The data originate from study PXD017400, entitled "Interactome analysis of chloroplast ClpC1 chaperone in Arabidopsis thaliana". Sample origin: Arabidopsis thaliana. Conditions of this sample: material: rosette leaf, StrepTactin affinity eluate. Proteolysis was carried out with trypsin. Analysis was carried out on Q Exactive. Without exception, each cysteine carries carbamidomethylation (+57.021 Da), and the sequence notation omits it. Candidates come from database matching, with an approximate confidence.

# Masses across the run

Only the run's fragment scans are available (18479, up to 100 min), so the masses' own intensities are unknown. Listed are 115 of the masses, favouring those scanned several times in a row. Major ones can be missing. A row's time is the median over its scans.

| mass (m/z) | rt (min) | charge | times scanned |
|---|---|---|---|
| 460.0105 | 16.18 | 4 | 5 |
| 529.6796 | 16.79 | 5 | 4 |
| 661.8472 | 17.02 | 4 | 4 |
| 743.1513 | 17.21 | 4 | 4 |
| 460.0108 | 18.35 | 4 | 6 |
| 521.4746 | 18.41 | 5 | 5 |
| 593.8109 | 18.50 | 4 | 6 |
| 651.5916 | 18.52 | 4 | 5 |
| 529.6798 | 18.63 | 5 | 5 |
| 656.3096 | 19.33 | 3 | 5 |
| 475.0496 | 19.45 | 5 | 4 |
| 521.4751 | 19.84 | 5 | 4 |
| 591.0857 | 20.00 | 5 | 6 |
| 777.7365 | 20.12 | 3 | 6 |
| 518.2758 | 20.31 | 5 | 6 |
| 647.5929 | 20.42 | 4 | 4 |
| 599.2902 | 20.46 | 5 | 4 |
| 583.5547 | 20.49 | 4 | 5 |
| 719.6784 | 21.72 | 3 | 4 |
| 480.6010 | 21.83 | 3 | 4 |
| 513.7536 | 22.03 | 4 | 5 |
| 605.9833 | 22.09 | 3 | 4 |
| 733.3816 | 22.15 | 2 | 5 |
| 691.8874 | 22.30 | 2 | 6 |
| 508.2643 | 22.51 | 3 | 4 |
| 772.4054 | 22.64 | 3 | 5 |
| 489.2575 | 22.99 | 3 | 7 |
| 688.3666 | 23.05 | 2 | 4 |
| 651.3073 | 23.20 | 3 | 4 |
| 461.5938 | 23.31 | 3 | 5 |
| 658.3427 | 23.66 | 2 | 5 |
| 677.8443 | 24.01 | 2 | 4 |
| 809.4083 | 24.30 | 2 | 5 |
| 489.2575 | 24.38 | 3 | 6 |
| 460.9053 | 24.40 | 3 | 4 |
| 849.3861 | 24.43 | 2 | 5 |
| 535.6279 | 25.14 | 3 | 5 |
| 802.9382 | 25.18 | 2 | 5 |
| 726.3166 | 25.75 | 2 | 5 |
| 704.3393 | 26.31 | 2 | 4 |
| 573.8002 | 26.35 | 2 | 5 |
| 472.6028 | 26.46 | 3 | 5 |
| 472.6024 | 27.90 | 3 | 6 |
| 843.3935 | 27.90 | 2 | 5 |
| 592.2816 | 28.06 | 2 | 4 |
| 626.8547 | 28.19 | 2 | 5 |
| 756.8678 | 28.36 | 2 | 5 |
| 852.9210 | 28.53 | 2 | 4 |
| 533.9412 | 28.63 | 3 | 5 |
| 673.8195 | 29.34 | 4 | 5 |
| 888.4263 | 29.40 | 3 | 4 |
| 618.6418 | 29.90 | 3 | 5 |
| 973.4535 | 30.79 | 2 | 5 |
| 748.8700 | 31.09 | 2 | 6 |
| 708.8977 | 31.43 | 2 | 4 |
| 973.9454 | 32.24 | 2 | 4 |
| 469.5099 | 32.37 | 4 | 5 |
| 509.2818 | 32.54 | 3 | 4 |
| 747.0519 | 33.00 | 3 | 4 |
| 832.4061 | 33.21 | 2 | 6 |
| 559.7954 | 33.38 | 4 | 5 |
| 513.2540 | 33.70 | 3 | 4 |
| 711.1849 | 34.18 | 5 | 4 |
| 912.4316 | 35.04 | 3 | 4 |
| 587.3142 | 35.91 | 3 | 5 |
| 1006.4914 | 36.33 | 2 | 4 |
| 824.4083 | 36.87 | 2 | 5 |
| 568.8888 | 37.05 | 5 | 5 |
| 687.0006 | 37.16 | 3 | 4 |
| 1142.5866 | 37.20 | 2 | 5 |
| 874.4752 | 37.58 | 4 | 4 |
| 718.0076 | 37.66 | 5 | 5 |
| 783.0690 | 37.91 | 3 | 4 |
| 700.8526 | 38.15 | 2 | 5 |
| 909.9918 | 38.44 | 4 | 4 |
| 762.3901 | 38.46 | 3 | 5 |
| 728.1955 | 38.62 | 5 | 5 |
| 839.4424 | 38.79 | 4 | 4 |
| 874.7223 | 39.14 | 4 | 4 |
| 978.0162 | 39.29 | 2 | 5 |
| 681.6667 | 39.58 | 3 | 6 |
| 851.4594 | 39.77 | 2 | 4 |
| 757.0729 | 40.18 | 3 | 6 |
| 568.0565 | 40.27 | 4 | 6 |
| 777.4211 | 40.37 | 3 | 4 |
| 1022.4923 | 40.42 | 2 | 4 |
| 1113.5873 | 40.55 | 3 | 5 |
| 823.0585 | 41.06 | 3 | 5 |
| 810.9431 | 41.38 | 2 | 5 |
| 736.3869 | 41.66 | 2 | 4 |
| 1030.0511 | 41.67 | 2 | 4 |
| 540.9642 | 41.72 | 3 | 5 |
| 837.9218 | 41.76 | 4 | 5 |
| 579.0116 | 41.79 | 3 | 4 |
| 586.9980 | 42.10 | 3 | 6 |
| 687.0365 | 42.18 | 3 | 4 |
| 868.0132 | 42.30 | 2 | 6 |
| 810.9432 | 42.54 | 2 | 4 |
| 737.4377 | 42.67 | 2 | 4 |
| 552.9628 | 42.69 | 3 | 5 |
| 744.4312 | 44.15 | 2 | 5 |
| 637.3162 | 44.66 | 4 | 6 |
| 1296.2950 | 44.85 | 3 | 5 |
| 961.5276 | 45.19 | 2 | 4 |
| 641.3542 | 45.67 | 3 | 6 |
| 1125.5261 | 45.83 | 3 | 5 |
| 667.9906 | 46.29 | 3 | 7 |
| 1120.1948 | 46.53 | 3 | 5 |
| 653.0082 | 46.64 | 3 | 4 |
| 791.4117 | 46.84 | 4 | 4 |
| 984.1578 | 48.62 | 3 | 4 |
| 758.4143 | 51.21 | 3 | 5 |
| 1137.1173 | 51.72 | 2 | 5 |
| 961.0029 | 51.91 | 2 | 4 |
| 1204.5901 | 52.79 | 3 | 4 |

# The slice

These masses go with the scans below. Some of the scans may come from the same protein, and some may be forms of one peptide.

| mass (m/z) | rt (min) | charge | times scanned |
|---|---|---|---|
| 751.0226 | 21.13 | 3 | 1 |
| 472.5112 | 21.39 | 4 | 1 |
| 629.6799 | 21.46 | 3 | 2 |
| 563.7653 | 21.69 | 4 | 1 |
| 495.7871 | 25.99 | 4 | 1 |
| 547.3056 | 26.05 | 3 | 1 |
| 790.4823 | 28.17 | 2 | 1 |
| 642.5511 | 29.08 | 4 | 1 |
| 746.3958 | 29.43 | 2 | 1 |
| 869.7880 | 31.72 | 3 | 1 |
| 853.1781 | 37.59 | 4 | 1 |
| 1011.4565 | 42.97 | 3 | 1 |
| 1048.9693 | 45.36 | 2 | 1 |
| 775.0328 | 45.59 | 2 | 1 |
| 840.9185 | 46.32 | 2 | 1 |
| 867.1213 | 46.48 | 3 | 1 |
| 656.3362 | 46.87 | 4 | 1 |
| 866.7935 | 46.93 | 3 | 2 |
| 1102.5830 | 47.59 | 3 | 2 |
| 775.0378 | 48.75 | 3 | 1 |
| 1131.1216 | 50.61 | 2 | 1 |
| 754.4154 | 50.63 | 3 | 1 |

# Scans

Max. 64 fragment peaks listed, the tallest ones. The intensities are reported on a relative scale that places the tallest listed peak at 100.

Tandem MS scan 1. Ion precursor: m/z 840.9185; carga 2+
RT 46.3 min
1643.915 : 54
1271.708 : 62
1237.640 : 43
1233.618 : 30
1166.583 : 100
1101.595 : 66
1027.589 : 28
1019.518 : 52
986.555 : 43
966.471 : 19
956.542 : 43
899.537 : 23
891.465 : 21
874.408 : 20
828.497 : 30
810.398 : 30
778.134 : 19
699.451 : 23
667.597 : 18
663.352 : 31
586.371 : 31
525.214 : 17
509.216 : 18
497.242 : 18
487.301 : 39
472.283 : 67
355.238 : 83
Annotation:
663.352: y6
891.465: y8
1019.518: y9
1166.583: y10
1237.640: y11
497.242: b5-H2O
Candidate peptides:
#1 SLQDAFQDLNALMSK	90%
Source protein: Vacuolar protein sorting-associated protein 36 (VPS36, Q9FF81)

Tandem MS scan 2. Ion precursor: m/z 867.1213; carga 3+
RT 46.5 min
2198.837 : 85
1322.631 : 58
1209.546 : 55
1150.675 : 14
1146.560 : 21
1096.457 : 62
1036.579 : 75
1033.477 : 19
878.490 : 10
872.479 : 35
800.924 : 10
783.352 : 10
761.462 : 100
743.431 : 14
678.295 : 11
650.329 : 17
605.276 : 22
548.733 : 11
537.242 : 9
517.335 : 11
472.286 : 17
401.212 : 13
Annotation:
517.335: y5
761.462: y7
1036.579: y9
537.242: b5
650.329: b6
1096.457: b10
548.733: b10^2
1209.546: b11
605.276: b11^2
1322.631: b12
Candidate peptides:
#1 NVGHEISEN[Deamidated]DLLQLFQPFGVITK	85%
Source protein: Polypyrimidine tract-binding protein homolog 3 (At1g43190, Q6ICX4)

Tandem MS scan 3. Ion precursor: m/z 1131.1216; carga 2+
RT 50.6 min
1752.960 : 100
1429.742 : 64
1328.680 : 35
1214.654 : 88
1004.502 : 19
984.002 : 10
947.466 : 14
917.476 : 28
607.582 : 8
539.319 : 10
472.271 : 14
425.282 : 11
Annotation:
917.476: y7
1004.502: y8
1214.654: y10
1328.680: y11
1429.742: y12
1752.960: y15
539.319: int(PLLTN)
Candidate peptides:
#1 LFFTPLLTNPLSPTFYYVK	90%
Source protein: hypothetical protein (AT9943_LOCUS12042, A0A7G2EQG8)

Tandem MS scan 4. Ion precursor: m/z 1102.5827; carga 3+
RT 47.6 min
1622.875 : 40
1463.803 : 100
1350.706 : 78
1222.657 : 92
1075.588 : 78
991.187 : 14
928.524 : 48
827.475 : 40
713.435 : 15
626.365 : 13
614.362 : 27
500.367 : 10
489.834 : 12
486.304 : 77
Annotation:
486.304: y4
614.362: y5
713.435: y6
827.475: y7
928.524: y8
1075.588: y9
1222.657: y10
1350.706: y11
1463.803: y12
626.365: b6
Candidate peptides:
#1 AKNQALLQMQDVSSAVSALQFFTNVQPTIR	90%
Source protein: Polypyrimidine tract-binding protein homolog 3 (At1g43190, Q6ICX4)

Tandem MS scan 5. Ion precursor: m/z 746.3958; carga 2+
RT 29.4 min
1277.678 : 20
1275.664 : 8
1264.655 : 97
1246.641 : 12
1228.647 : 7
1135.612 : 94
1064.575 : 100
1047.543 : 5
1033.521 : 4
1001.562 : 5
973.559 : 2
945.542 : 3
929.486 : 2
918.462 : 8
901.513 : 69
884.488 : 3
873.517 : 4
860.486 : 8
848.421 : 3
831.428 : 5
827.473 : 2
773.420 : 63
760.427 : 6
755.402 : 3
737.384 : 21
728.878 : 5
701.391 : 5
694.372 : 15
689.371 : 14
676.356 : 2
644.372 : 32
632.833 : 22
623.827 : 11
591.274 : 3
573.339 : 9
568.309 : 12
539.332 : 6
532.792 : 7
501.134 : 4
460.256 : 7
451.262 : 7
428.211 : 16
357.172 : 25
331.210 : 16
Annotation:
331.210: y3
460.256: y4
573.339: y5
644.372: y6
773.420: y7
901.513: y8
451.262: y8^2
1064.575: y9
532.792: y9^2
1135.612: y10
568.309: y10^2
1264.655: y11
632.833: y11^2
689.371: y12^2
357.172: b3
428.211: b4
591.274: b5
848.421: b7
755.402: y7-H2O
884.488: y8-NH3
1047.543: y9-NH3
1246.641: y11-H2O
623.827: y11-H2O^2
737.384: prec-H2O^2
Candidate peptides:
#1 NLEAYKEALEGVR	99%
Source protein: Diaminopimelate decarboxylase 2, chloroplastic (LYSA2, Q94A94)

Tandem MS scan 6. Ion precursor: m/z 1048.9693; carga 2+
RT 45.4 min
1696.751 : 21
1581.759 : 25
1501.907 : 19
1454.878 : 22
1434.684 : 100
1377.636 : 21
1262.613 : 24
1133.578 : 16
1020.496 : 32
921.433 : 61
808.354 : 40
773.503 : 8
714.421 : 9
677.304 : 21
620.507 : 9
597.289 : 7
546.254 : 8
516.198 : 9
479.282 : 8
Annotation:
546.254: y4
677.304: y5
808.354: y6
921.433: y7
1020.496: y8
1133.578: y9
1262.613: y10
1377.636: y11
1434.684: y12
1581.759: y13
1696.751: y14
516.198: b5
Candidate peptides:
#1 VGEDDFGDELVLMMNQER	99%
Source protein: Fructokinase-like 1, chloroplastic (FLN1, Q9M394)

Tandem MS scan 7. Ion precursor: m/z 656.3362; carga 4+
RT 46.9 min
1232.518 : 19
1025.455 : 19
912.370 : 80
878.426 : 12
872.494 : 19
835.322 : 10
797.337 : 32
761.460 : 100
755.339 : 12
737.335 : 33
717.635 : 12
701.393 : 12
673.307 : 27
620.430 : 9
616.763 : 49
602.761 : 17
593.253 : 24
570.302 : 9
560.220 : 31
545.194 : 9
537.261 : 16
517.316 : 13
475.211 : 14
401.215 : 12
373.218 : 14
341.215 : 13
Annotation:
761.460: y7
560.220: b10^2
1232.518: b11
616.763: b11^2
673.307: b12^2
737.335: b13^2
872.494: y8-NH3
Candidate peptides:
#1 NVGHEISENDLLQLFQPFGVITK, carrying an aluminium ion in place of three protons (+23.958 Da) at an undetermined site	40%
Source protein: Polypyrimidine tract-binding protein homolog 3 (At1g43190, Q6ICX4), if the peptide is right

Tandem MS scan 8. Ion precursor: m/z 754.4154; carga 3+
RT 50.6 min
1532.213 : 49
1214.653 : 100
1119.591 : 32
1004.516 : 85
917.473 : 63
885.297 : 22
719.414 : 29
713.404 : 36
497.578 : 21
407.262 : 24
The same neutral mass as scan 3, at another charge and at about the same time. Shared peaks include scan 3's y7, y8 and y10.
Annotation:
917.473: y7
1004.516: y8
1214.653: y10
719.414: b6
Candidate peptides:
#1 LFFTPLLTNPLSPTFYYVK	60%
Source protein: hypothetical protein (AT9943_LOCUS12042, A0A7G2EQG8), if the peptide is right

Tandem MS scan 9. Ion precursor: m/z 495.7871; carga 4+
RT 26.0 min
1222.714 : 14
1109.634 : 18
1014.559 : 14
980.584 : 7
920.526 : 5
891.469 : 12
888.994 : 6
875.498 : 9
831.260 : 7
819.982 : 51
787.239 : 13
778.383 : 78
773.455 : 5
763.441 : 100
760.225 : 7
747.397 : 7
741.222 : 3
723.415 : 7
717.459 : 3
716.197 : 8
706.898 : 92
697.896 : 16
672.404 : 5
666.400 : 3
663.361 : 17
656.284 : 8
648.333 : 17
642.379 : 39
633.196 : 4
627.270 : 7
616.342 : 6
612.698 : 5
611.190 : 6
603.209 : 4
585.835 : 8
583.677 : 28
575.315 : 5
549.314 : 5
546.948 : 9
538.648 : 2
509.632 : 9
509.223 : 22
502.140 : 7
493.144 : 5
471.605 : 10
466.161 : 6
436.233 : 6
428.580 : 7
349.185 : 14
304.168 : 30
Annotation:
648.333: y5
747.397: y6
1014.559: y9
585.835: y10^2
642.379: y11^2
706.898: y12^2
471.605: y12^3
763.441: y13^2
819.982: y14^2
697.896: y12-H2O^2
875.498: y15-NH3^2
Candidate peptides:
#1 VNQLIEIRPGIVTKDER	99%
Source protein: protein-synthesizing GTPase (At1g04170, A0A384KBB6)

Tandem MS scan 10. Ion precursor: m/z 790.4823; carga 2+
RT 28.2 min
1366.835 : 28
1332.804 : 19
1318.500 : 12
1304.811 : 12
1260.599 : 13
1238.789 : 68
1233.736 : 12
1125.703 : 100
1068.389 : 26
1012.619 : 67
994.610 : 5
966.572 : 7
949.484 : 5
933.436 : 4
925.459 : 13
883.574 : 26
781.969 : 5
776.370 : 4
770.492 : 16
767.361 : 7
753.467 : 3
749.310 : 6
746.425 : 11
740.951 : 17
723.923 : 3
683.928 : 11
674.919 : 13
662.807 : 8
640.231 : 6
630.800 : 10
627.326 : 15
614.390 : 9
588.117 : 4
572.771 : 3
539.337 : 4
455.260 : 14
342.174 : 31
Annotation:
614.390: y6
770.492: y7
883.574: y8
1012.619: y9
1125.703: y10
1238.789: y11
1366.835: y12
683.928: y12^2
740.951: y13^2
342.174: b3
455.260: b4
966.572: b8
1233.736: b11
1332.804: b12
753.467: y7-NH3
994.610: y9-H2O
674.919: y12-H2O^2
1304.811: a12
781.969: prec-NH3^2
Candidate peptides:
#1 VNQLIEIRPGIVTK	99%
Source protein: protein-synthesizing GTPase (At1g04170, A0A384KBB6)

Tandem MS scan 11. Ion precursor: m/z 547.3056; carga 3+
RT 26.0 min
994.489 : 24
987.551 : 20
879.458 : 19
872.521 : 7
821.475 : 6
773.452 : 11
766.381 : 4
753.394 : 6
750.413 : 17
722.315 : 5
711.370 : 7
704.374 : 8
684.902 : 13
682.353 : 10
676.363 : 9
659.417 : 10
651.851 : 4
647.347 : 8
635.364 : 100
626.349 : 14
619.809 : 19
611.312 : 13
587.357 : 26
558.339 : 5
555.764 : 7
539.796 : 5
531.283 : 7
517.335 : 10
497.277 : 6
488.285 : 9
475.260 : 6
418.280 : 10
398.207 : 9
Annotation: none
Candidate peptides: no reliable match

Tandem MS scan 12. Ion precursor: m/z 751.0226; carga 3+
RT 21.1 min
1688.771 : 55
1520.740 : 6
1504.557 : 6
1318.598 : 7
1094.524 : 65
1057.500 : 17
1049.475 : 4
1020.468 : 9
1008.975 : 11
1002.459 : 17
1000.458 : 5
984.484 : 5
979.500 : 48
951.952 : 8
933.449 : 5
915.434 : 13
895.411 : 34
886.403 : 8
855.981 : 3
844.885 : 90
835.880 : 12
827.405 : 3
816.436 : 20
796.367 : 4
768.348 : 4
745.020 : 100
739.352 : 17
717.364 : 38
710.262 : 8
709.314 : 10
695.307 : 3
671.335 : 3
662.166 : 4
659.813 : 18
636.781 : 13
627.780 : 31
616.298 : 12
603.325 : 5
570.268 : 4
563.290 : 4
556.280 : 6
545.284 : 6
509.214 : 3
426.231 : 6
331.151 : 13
Annotation:
603.325: y5
816.436: y7
979.500: y8
1094.524: y9
616.298: y10^2
1318.598: y11
659.813: y11^2
796.367: y14^2
1688.771: y15
844.885: y15^2
895.411: y16^2
951.952: y17^2
1008.975: y18^2
1057.500: y19^2
563.290: b5
717.364: b7
933.449: b9
1020.468: b10
636.781: b12^2
835.880: y15-H2O^2
886.403: y16-H2O^2
1000.458: y18-NH3^2
331.151: b3-H2O
545.284: b5-H2O
915.434: b9-H2O
1002.459: b10-H2O
570.268: b11-H2O^2
627.780: b12-H2O^2
709.314: b13-H2O^2
745.020: prec-H2O^3
Candidate peptides:
#1 HPNITPGTDSHDYVNSNLNR	99%
Source protein: Polypyrimidine tract-binding protein homolog 3 (At1g43190, Q6ICX4)

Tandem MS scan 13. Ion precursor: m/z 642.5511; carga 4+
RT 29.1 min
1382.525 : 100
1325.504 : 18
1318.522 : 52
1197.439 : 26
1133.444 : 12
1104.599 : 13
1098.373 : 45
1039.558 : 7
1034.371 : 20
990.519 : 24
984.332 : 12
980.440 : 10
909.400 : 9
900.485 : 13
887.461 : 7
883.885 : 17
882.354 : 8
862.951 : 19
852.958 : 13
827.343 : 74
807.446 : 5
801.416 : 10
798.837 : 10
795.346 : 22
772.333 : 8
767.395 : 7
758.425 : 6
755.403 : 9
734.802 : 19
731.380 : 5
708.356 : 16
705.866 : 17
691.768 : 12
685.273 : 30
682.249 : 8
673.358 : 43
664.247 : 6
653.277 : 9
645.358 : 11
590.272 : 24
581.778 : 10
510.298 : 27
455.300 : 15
Annotation:
772.333: y6
909.400: y7
980.440: y8
685.273: y11^2
734.802: y12^2
798.837: y14^2
827.343: y15^2
883.885: y16^2
801.416: b8
653.277: y11-CH4SO^2
795.346: y15-CH4SO^2
673.358: int(PIVAEY)
Candidate peptides:
#1 GAPIVAEYLGGAVNCDAHHM[Oxidation]TDPR	90%
Source protein: 3-oxoacyl-[acyl-carrier-protein] synthase I, chloroplastic (KAS1, P52410)

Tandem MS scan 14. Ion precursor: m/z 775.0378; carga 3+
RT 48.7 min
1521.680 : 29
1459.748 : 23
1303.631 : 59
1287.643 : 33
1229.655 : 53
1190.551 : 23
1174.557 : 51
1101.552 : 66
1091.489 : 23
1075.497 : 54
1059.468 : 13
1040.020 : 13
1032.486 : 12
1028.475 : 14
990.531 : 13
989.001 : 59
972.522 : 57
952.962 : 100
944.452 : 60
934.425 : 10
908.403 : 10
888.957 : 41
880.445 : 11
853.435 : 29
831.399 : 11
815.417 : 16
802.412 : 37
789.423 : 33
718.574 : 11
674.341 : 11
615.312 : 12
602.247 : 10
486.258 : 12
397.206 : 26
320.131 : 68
Annotation:
486.258: y4
815.417: y7
944.452: y8
1075.497: y9
1174.557: y10
1287.643: y11
952.962: y18^2
320.131: b3
Candidate peptides:
#1 DGFVM[Oxidation]GEGAGVLVMESLEHAMK	75%
#2 DGFVMGEGAGVLVM[Oxidation]ESLEHAMK	15%
Source protein: 3-oxoacyl-[acyl-carrier-protein] synthase I, chloroplastic (KAS1, P52410)

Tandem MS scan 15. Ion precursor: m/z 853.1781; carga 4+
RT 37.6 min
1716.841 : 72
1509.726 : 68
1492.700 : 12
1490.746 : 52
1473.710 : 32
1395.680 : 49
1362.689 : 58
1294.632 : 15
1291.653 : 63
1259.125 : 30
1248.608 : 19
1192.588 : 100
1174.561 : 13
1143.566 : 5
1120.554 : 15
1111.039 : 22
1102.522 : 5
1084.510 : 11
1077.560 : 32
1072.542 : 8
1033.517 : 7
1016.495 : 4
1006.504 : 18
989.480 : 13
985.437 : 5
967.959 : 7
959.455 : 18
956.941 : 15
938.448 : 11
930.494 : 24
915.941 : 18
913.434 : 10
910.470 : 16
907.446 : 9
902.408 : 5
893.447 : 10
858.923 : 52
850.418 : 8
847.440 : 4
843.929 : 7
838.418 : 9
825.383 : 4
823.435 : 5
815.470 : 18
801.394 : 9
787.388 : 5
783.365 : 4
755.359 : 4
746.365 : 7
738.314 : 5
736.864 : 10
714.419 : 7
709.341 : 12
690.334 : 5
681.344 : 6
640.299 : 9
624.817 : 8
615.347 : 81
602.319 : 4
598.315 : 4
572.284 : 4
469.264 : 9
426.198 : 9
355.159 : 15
Annotation:
615.347: y5
714.419: y6
815.470: y7
930.494: y8
1192.588: y10
1291.653: y11
1362.689: y12
1490.746: y13
1716.841: y15
858.923: y15^2
915.941: y16^2
989.480: y17^2
1259.125: y22^2
893.447: b8
1077.560: b10
847.440: b15^2
598.315: y5-NH3
1174.561: y10-H2O
1473.710: y13-NH3
736.864: y13-H2O^2
801.394: y14-H2O^2
850.418: y15-NH3^2
907.446: y16-NH3^2
838.418: b15-H2O^2
355.159: int(PEQ)
426.198: int(PEQA)
640.299: int(PEQAVD)
Candidate peptides:
#1 AINTGWLHPSINQFNPEQAVDFDTVPNEKK	90%
Source protein: 3-oxoacyl-[acyl-carrier-protein] synthase I, chloroplastic (KAS1, P52410)

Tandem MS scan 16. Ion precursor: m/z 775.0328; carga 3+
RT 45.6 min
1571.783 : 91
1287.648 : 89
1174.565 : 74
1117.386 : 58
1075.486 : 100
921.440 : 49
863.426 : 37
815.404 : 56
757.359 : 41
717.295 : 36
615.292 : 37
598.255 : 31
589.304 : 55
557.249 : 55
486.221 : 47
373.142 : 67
Annotation:
615.292: y5
815.404: y7
1075.486: y9
1174.565: y10
1287.648: y11
1571.783: y15
598.255: y5-NH3
Candidate peptides:
#1 DGFVM[Oxidation]GEGAGVLVMESLEHAMK	90%
Source protein: 3-oxoacyl-[acyl-carrier-protein] synthase I, chloroplastic (KAS1, P52410)

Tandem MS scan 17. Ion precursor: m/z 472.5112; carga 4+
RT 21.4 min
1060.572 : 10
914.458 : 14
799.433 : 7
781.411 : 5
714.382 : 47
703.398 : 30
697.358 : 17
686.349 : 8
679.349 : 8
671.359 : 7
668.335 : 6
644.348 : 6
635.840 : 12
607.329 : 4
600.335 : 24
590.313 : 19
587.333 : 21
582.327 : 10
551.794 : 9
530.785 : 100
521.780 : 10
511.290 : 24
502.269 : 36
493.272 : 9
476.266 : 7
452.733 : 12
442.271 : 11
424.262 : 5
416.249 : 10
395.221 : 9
Annotation:
476.266: y4
590.313: y5
703.398: y6
416.249: y7^2
502.269: y9^2
1060.572: y10
530.785: y10^2
587.333: y11^2
644.348: y12^2
442.271: b4
600.335: b6
714.382: b7
493.272: y9-H2O^2
521.780: y10-H2O^2
635.840: y12-NH3^2
671.359: y13-NH3^2
424.262: b4-H2O
511.290: b5-H2O
582.327: b6-H2O
697.358: b7-NH3
Candidate peptides:
#1 KALESANLGGDKLNTIDK	99%
Source protein: 3-oxoacyl-[acyl-carrier-protein] synthase I, chloroplastic (KAS1, P52410)

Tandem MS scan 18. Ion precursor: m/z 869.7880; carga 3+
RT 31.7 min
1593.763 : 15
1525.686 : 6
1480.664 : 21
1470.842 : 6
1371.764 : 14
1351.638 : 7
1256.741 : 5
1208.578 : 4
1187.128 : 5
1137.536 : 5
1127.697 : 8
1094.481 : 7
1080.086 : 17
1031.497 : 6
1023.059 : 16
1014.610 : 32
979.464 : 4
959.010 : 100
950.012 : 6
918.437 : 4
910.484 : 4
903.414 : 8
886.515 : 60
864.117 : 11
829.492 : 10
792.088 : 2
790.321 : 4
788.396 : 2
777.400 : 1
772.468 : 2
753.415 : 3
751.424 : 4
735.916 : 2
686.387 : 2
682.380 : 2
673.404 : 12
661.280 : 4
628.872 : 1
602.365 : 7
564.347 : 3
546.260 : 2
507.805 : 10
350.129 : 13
Annotation:
602.365: y6
673.404: y7
772.468: y8
829.492: y9
886.515: y10
1014.610: y11
507.805: y11^2
1127.697: y12
564.347: y12^2
1256.741: y13
628.872: y13^2
1371.764: y14
686.387: y14^2
1470.842: y15
735.916: y15^2
910.484: y18^2
959.010: y19^2
1023.059: y20^2
1080.086: y21^2
753.415: y22^3
1187.128: y23^2
350.129: b3
788.396: b7
1137.536: b10
1351.638: b12
1480.664: b13
1593.763: b14
918.437: b17^2
950.012: y19-H2O^2
864.117: prec-NH3^3
546.260: int(PGYEV)
Candidate peptides:
#1 SFDVNKPGYEVDEIKGGVAGGSILR	99%
Source protein: protein-synthesizing GTPase (At1g04170, A0A384KBB6)

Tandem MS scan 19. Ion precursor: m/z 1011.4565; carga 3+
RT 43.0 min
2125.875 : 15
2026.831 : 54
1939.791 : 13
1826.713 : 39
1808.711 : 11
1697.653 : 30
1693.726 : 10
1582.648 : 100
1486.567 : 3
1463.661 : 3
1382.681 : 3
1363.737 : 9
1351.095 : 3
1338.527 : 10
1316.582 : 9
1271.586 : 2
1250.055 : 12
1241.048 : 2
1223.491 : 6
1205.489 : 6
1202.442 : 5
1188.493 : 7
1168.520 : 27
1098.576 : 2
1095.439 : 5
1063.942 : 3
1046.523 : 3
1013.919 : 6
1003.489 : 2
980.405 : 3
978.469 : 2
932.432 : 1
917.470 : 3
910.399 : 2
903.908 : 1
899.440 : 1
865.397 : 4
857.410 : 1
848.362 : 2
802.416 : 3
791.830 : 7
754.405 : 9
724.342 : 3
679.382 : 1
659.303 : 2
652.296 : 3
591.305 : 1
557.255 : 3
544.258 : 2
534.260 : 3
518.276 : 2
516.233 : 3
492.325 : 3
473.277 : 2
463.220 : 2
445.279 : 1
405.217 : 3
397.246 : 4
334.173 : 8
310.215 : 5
Annotation:
518.276: y4
865.397: y6
980.405: y7
1095.439: y8
1223.491: y9
1338.527: y10
1582.648: y12
791.830: y12^2
1697.653: y13
1826.713: y14
1939.791: y15
2026.831: y16
1013.919: y16^2
2125.875: y17
1168.520: y19^2
1250.055: y20^2
334.173: b3
405.217: b4
534.260: b5
848.362: y6-NH3
1205.489: y9-H2O
1808.711: y14-H2O
1241.048: y20-H2O^2
310.215: int(PIV)
397.246: int(PIVS)
463.220: int(VAEY)
473.277: int(YPIV)
Candidate peptides:
#1 SFVAEYPIVSIEDPFDQDDW[Dioxidation]EHYAK	85%
Source protein: Bifunctional enolase 2/transcriptional activator (ENO2, P25696)

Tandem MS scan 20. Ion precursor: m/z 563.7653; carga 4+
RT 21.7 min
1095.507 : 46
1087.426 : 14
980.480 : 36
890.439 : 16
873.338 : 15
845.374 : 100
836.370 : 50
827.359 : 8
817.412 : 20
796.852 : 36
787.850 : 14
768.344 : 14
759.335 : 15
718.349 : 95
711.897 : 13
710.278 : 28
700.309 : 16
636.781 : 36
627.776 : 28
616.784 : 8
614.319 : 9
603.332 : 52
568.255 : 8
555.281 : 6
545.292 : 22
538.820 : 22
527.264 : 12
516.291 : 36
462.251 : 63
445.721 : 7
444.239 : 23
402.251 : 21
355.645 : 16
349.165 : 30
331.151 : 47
Relative to scan 12, this peptide measures about 0.99 Da heavier. Recurring here: that scan's b12^2 and y5. Moved by the same mass, divided by the ion's charge: that scan's y7 to 817.412, y8 to 980.480, y9 to 1095.507, y10^2 to 616.784, y14^2 to 796.852.
Annotation:
402.251: y3
516.291: y4
603.332: y5
718.349: y6
817.412: y7
980.480: y8
1095.507: y9
616.784: y10^2
768.344: y13^2
796.852: y14^2
845.374: y15^2
349.165: b3
462.251: b4
636.781: b12^2
787.850: y14-H2O^2
836.370: y15-H2O^2
331.151: b3-H2O
444.239: b4-H2O
545.292: b5-H2O
627.776: b12-H2O^2
759.335: b14-NH3^2
Candidate peptides:
#1 HPNITPGTDSHDYVN[Deamidated]SNLNR	98%
Source protein: Polypyrimidine tract-binding protein homolog 3 (At1g43190, Q6ICX4)

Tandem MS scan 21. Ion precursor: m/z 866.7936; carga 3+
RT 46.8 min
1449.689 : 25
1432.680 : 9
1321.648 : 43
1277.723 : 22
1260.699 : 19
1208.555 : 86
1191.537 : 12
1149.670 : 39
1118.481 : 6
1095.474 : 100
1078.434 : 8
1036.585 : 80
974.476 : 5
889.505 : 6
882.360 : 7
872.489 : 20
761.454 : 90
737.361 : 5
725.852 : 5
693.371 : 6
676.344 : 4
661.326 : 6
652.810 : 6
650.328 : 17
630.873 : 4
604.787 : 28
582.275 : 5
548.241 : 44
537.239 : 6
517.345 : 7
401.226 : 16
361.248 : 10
Relative to scan 2, the neutral mass is about 0.98 Da lighter. The peaks in common include that scan's b5, b6, y5, y7 and y9. Shifted by that mass, divided by the ion's charge: scan 2's b10 to 1095.474, b10^2 to 548.241, b11 to 1208.555, b11^2 to 604.787, b12 to 1321.648.
Annotation:
361.248: y3
517.345: y5
761.454: y7
889.505: y8
1036.585: y9
1149.670: y10
1277.723: y11
537.239: b5
650.328: b6
737.361: b7
1095.474: b10
548.241: b10^2
1208.555: b11
604.787: b11^2
1321.648: b12
661.326: b12^2
1449.689: b13
872.489: y8-NH3
1260.699: y11-NH3
1078.434: b10-NH3
1191.537: b11-NH3
652.810: b12-NH3^2
1432.680: b13-NH3
Candidate peptides:
#1 NVGHEISENDLLQLFQPFGVITK	99%
Source protein: Polypyrimidine tract-binding protein homolog 3 (At1g43190, Q6ICX4)

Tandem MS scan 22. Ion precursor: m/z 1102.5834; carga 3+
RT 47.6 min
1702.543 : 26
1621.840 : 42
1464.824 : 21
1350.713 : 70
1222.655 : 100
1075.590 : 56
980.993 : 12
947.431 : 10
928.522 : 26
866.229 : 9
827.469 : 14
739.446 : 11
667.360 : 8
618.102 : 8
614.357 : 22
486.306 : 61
Same precursor as scan 4 and at about the same time. Recurring here: scan 4's y4, y5, y7, y8, y9, y10 and y11.
Annotation:
486.306: y4
614.357: y5
827.469: y7
928.522: y8
1075.590: y9
1222.655: y10
1350.713: y11
1621.840: y14
739.446: b7
667.360: y11-NH3^2
Candidate peptides:
#1 AKNQALLQMQDVSSAVSALQFFTNVQPTIR	90%
Source protein: Polypyrimidine tract-binding protein homolog 3 (At1g43190, Q6ICX4)

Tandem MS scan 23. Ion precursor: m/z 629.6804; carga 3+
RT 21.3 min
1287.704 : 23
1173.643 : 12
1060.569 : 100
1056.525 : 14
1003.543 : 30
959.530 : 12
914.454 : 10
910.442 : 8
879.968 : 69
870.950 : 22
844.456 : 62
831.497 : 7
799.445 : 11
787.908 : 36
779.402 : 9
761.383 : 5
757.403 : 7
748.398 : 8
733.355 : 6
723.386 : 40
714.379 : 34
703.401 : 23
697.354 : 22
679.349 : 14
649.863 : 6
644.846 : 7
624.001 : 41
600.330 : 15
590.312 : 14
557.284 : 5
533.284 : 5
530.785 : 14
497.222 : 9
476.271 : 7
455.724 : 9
The same neutral mass as scan 17, in a different charge state and at about the same time. The peaks in common include that scan's b6, b7, y4, y5, y6, y10 and y10^2.
Annotation:
476.271: y4
590.312: y5
703.401: y6
831.497: y7
1003.543: y9
1060.569: y10
530.785: y10^2
1173.643: y11
1287.704: y12
723.386: y14^2
787.908: y15^2
844.456: y16^2
879.968: y17^2
600.330: b6
714.379: b7
1056.525: b11
870.950: b17^2
779.402: y15-NH3^2
697.354: b7-NH3
748.398: b15-NH3^2
624.001: prec-NH3^3
Candidate peptides:
#1 KALESANLGGDKLNTIDK	99%
Source protein: 3-oxoacyl-[acyl-carrier-protein] synthase I, chloroplastic (KAS1, P52410)

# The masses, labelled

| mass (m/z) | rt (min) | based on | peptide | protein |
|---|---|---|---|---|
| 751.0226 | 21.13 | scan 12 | HPNITPGTDSHDYVNSNLNR | At1g43190 |
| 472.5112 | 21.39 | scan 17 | KALESANLGGDKLNTIDK | KAS1 |
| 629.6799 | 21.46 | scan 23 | KALESANLGGDKLNTIDK | KAS1 |
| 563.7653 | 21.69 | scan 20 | HPNITPGTDSHDYVN[Deamidated]SNLNR | At1g43190 |
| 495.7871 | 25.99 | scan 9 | VNQLIEIRPGIVTKDER | protein-synthesizing GTPase (A0A384KBB6) |
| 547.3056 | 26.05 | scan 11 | not assigned | - |
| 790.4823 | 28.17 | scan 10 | VNQLIEIRPGIVTK | protein-synthesizing GTPase (A0A384KBB6) |
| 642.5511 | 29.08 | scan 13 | GAPIVAEYLGGAVNCDAHHM[Oxidation]TDPR | KAS1 |
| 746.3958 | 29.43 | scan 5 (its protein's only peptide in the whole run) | NLEAYKEALEGVR | LYSA2 (rests on one peptide) |
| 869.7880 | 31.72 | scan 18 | SFDVNKPGYEVDEIKGGVAGGSILR | protein-synthesizing GTPase (A0A384KBB6) |
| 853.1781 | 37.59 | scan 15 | AINTGWLHPSINQFNPEQAVDFDTVPNEKK | KAS1 |
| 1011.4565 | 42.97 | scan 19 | SFVAEYPIVSIEDPFDQDDW[Dioxidation]EHYAK | ENO2 |
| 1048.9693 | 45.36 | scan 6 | VGEDDFGDELVLMMNQER | FLN1 |
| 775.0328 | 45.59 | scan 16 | DGFVM[Oxidation]GEGAGVLVMESLEHAMK | KAS1 |
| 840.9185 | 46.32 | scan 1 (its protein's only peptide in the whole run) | SLQDAFQDLNALMSK | VPS36 (rests on one peptide) |
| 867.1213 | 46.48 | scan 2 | NVGHEISEN[Deamidated]DLLQLFQPFGVITK | At1g43190 |
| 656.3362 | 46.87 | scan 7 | NVGHEISENDLLQLFQPFGVITK + an aluminium ion in place of three protons (+23.958 Da) (site open) (only a guess) | At1g43190, if the peptide is right |
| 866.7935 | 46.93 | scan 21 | NVGHEISENDLLQLFQPFGVITK | At1g43190 |
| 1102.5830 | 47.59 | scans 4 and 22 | AKNQALLQMQDVSSAVSALQFFTNVQPTIR | At1g43190 |
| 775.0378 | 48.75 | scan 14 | DGFVM[Oxidation]GEGAGVLVMESLEHAMK (site uncertain) | KAS1 |
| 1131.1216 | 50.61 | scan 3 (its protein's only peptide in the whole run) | LFFTPLLTNPLSPTFYYVK | hypothetical protein (A0A7G2EQG8) (rests on one peptide) |
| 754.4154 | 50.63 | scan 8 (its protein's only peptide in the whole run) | LFFTPLLTNPLSPTFYYVK (uncertain) | hypothetical protein (A0A7G2EQG8), if the peptide is right (rests on one peptide) |

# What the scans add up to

- Scans 2, 4, 12, 20, 21 and 22: 3 peptides of Polypyrimidine tract-binding protein homolog 3 (At1g43190, Q6ICX4). These scans cover residues 12-34, 40-69 and 319-338 of its 432 residues. Scan 7 may belong here too.
- Scans 9, 10 and 18: 3 peptides of protein-synthesizing GTPase (At1g04170, A0A384KBB6). These scans cover residues 254-278 and 283-299 of its 465 residues.
- Scans 13, 14, 15, 16, 17 and 23: 4 peptides of 3-oxoacyl-[acyl-carrier-protein] synthase I, chloroplastic (KAS1, P52410). These scans cover residues 141-158, 288-309, 311-334 and 416-445 of its 473 residues.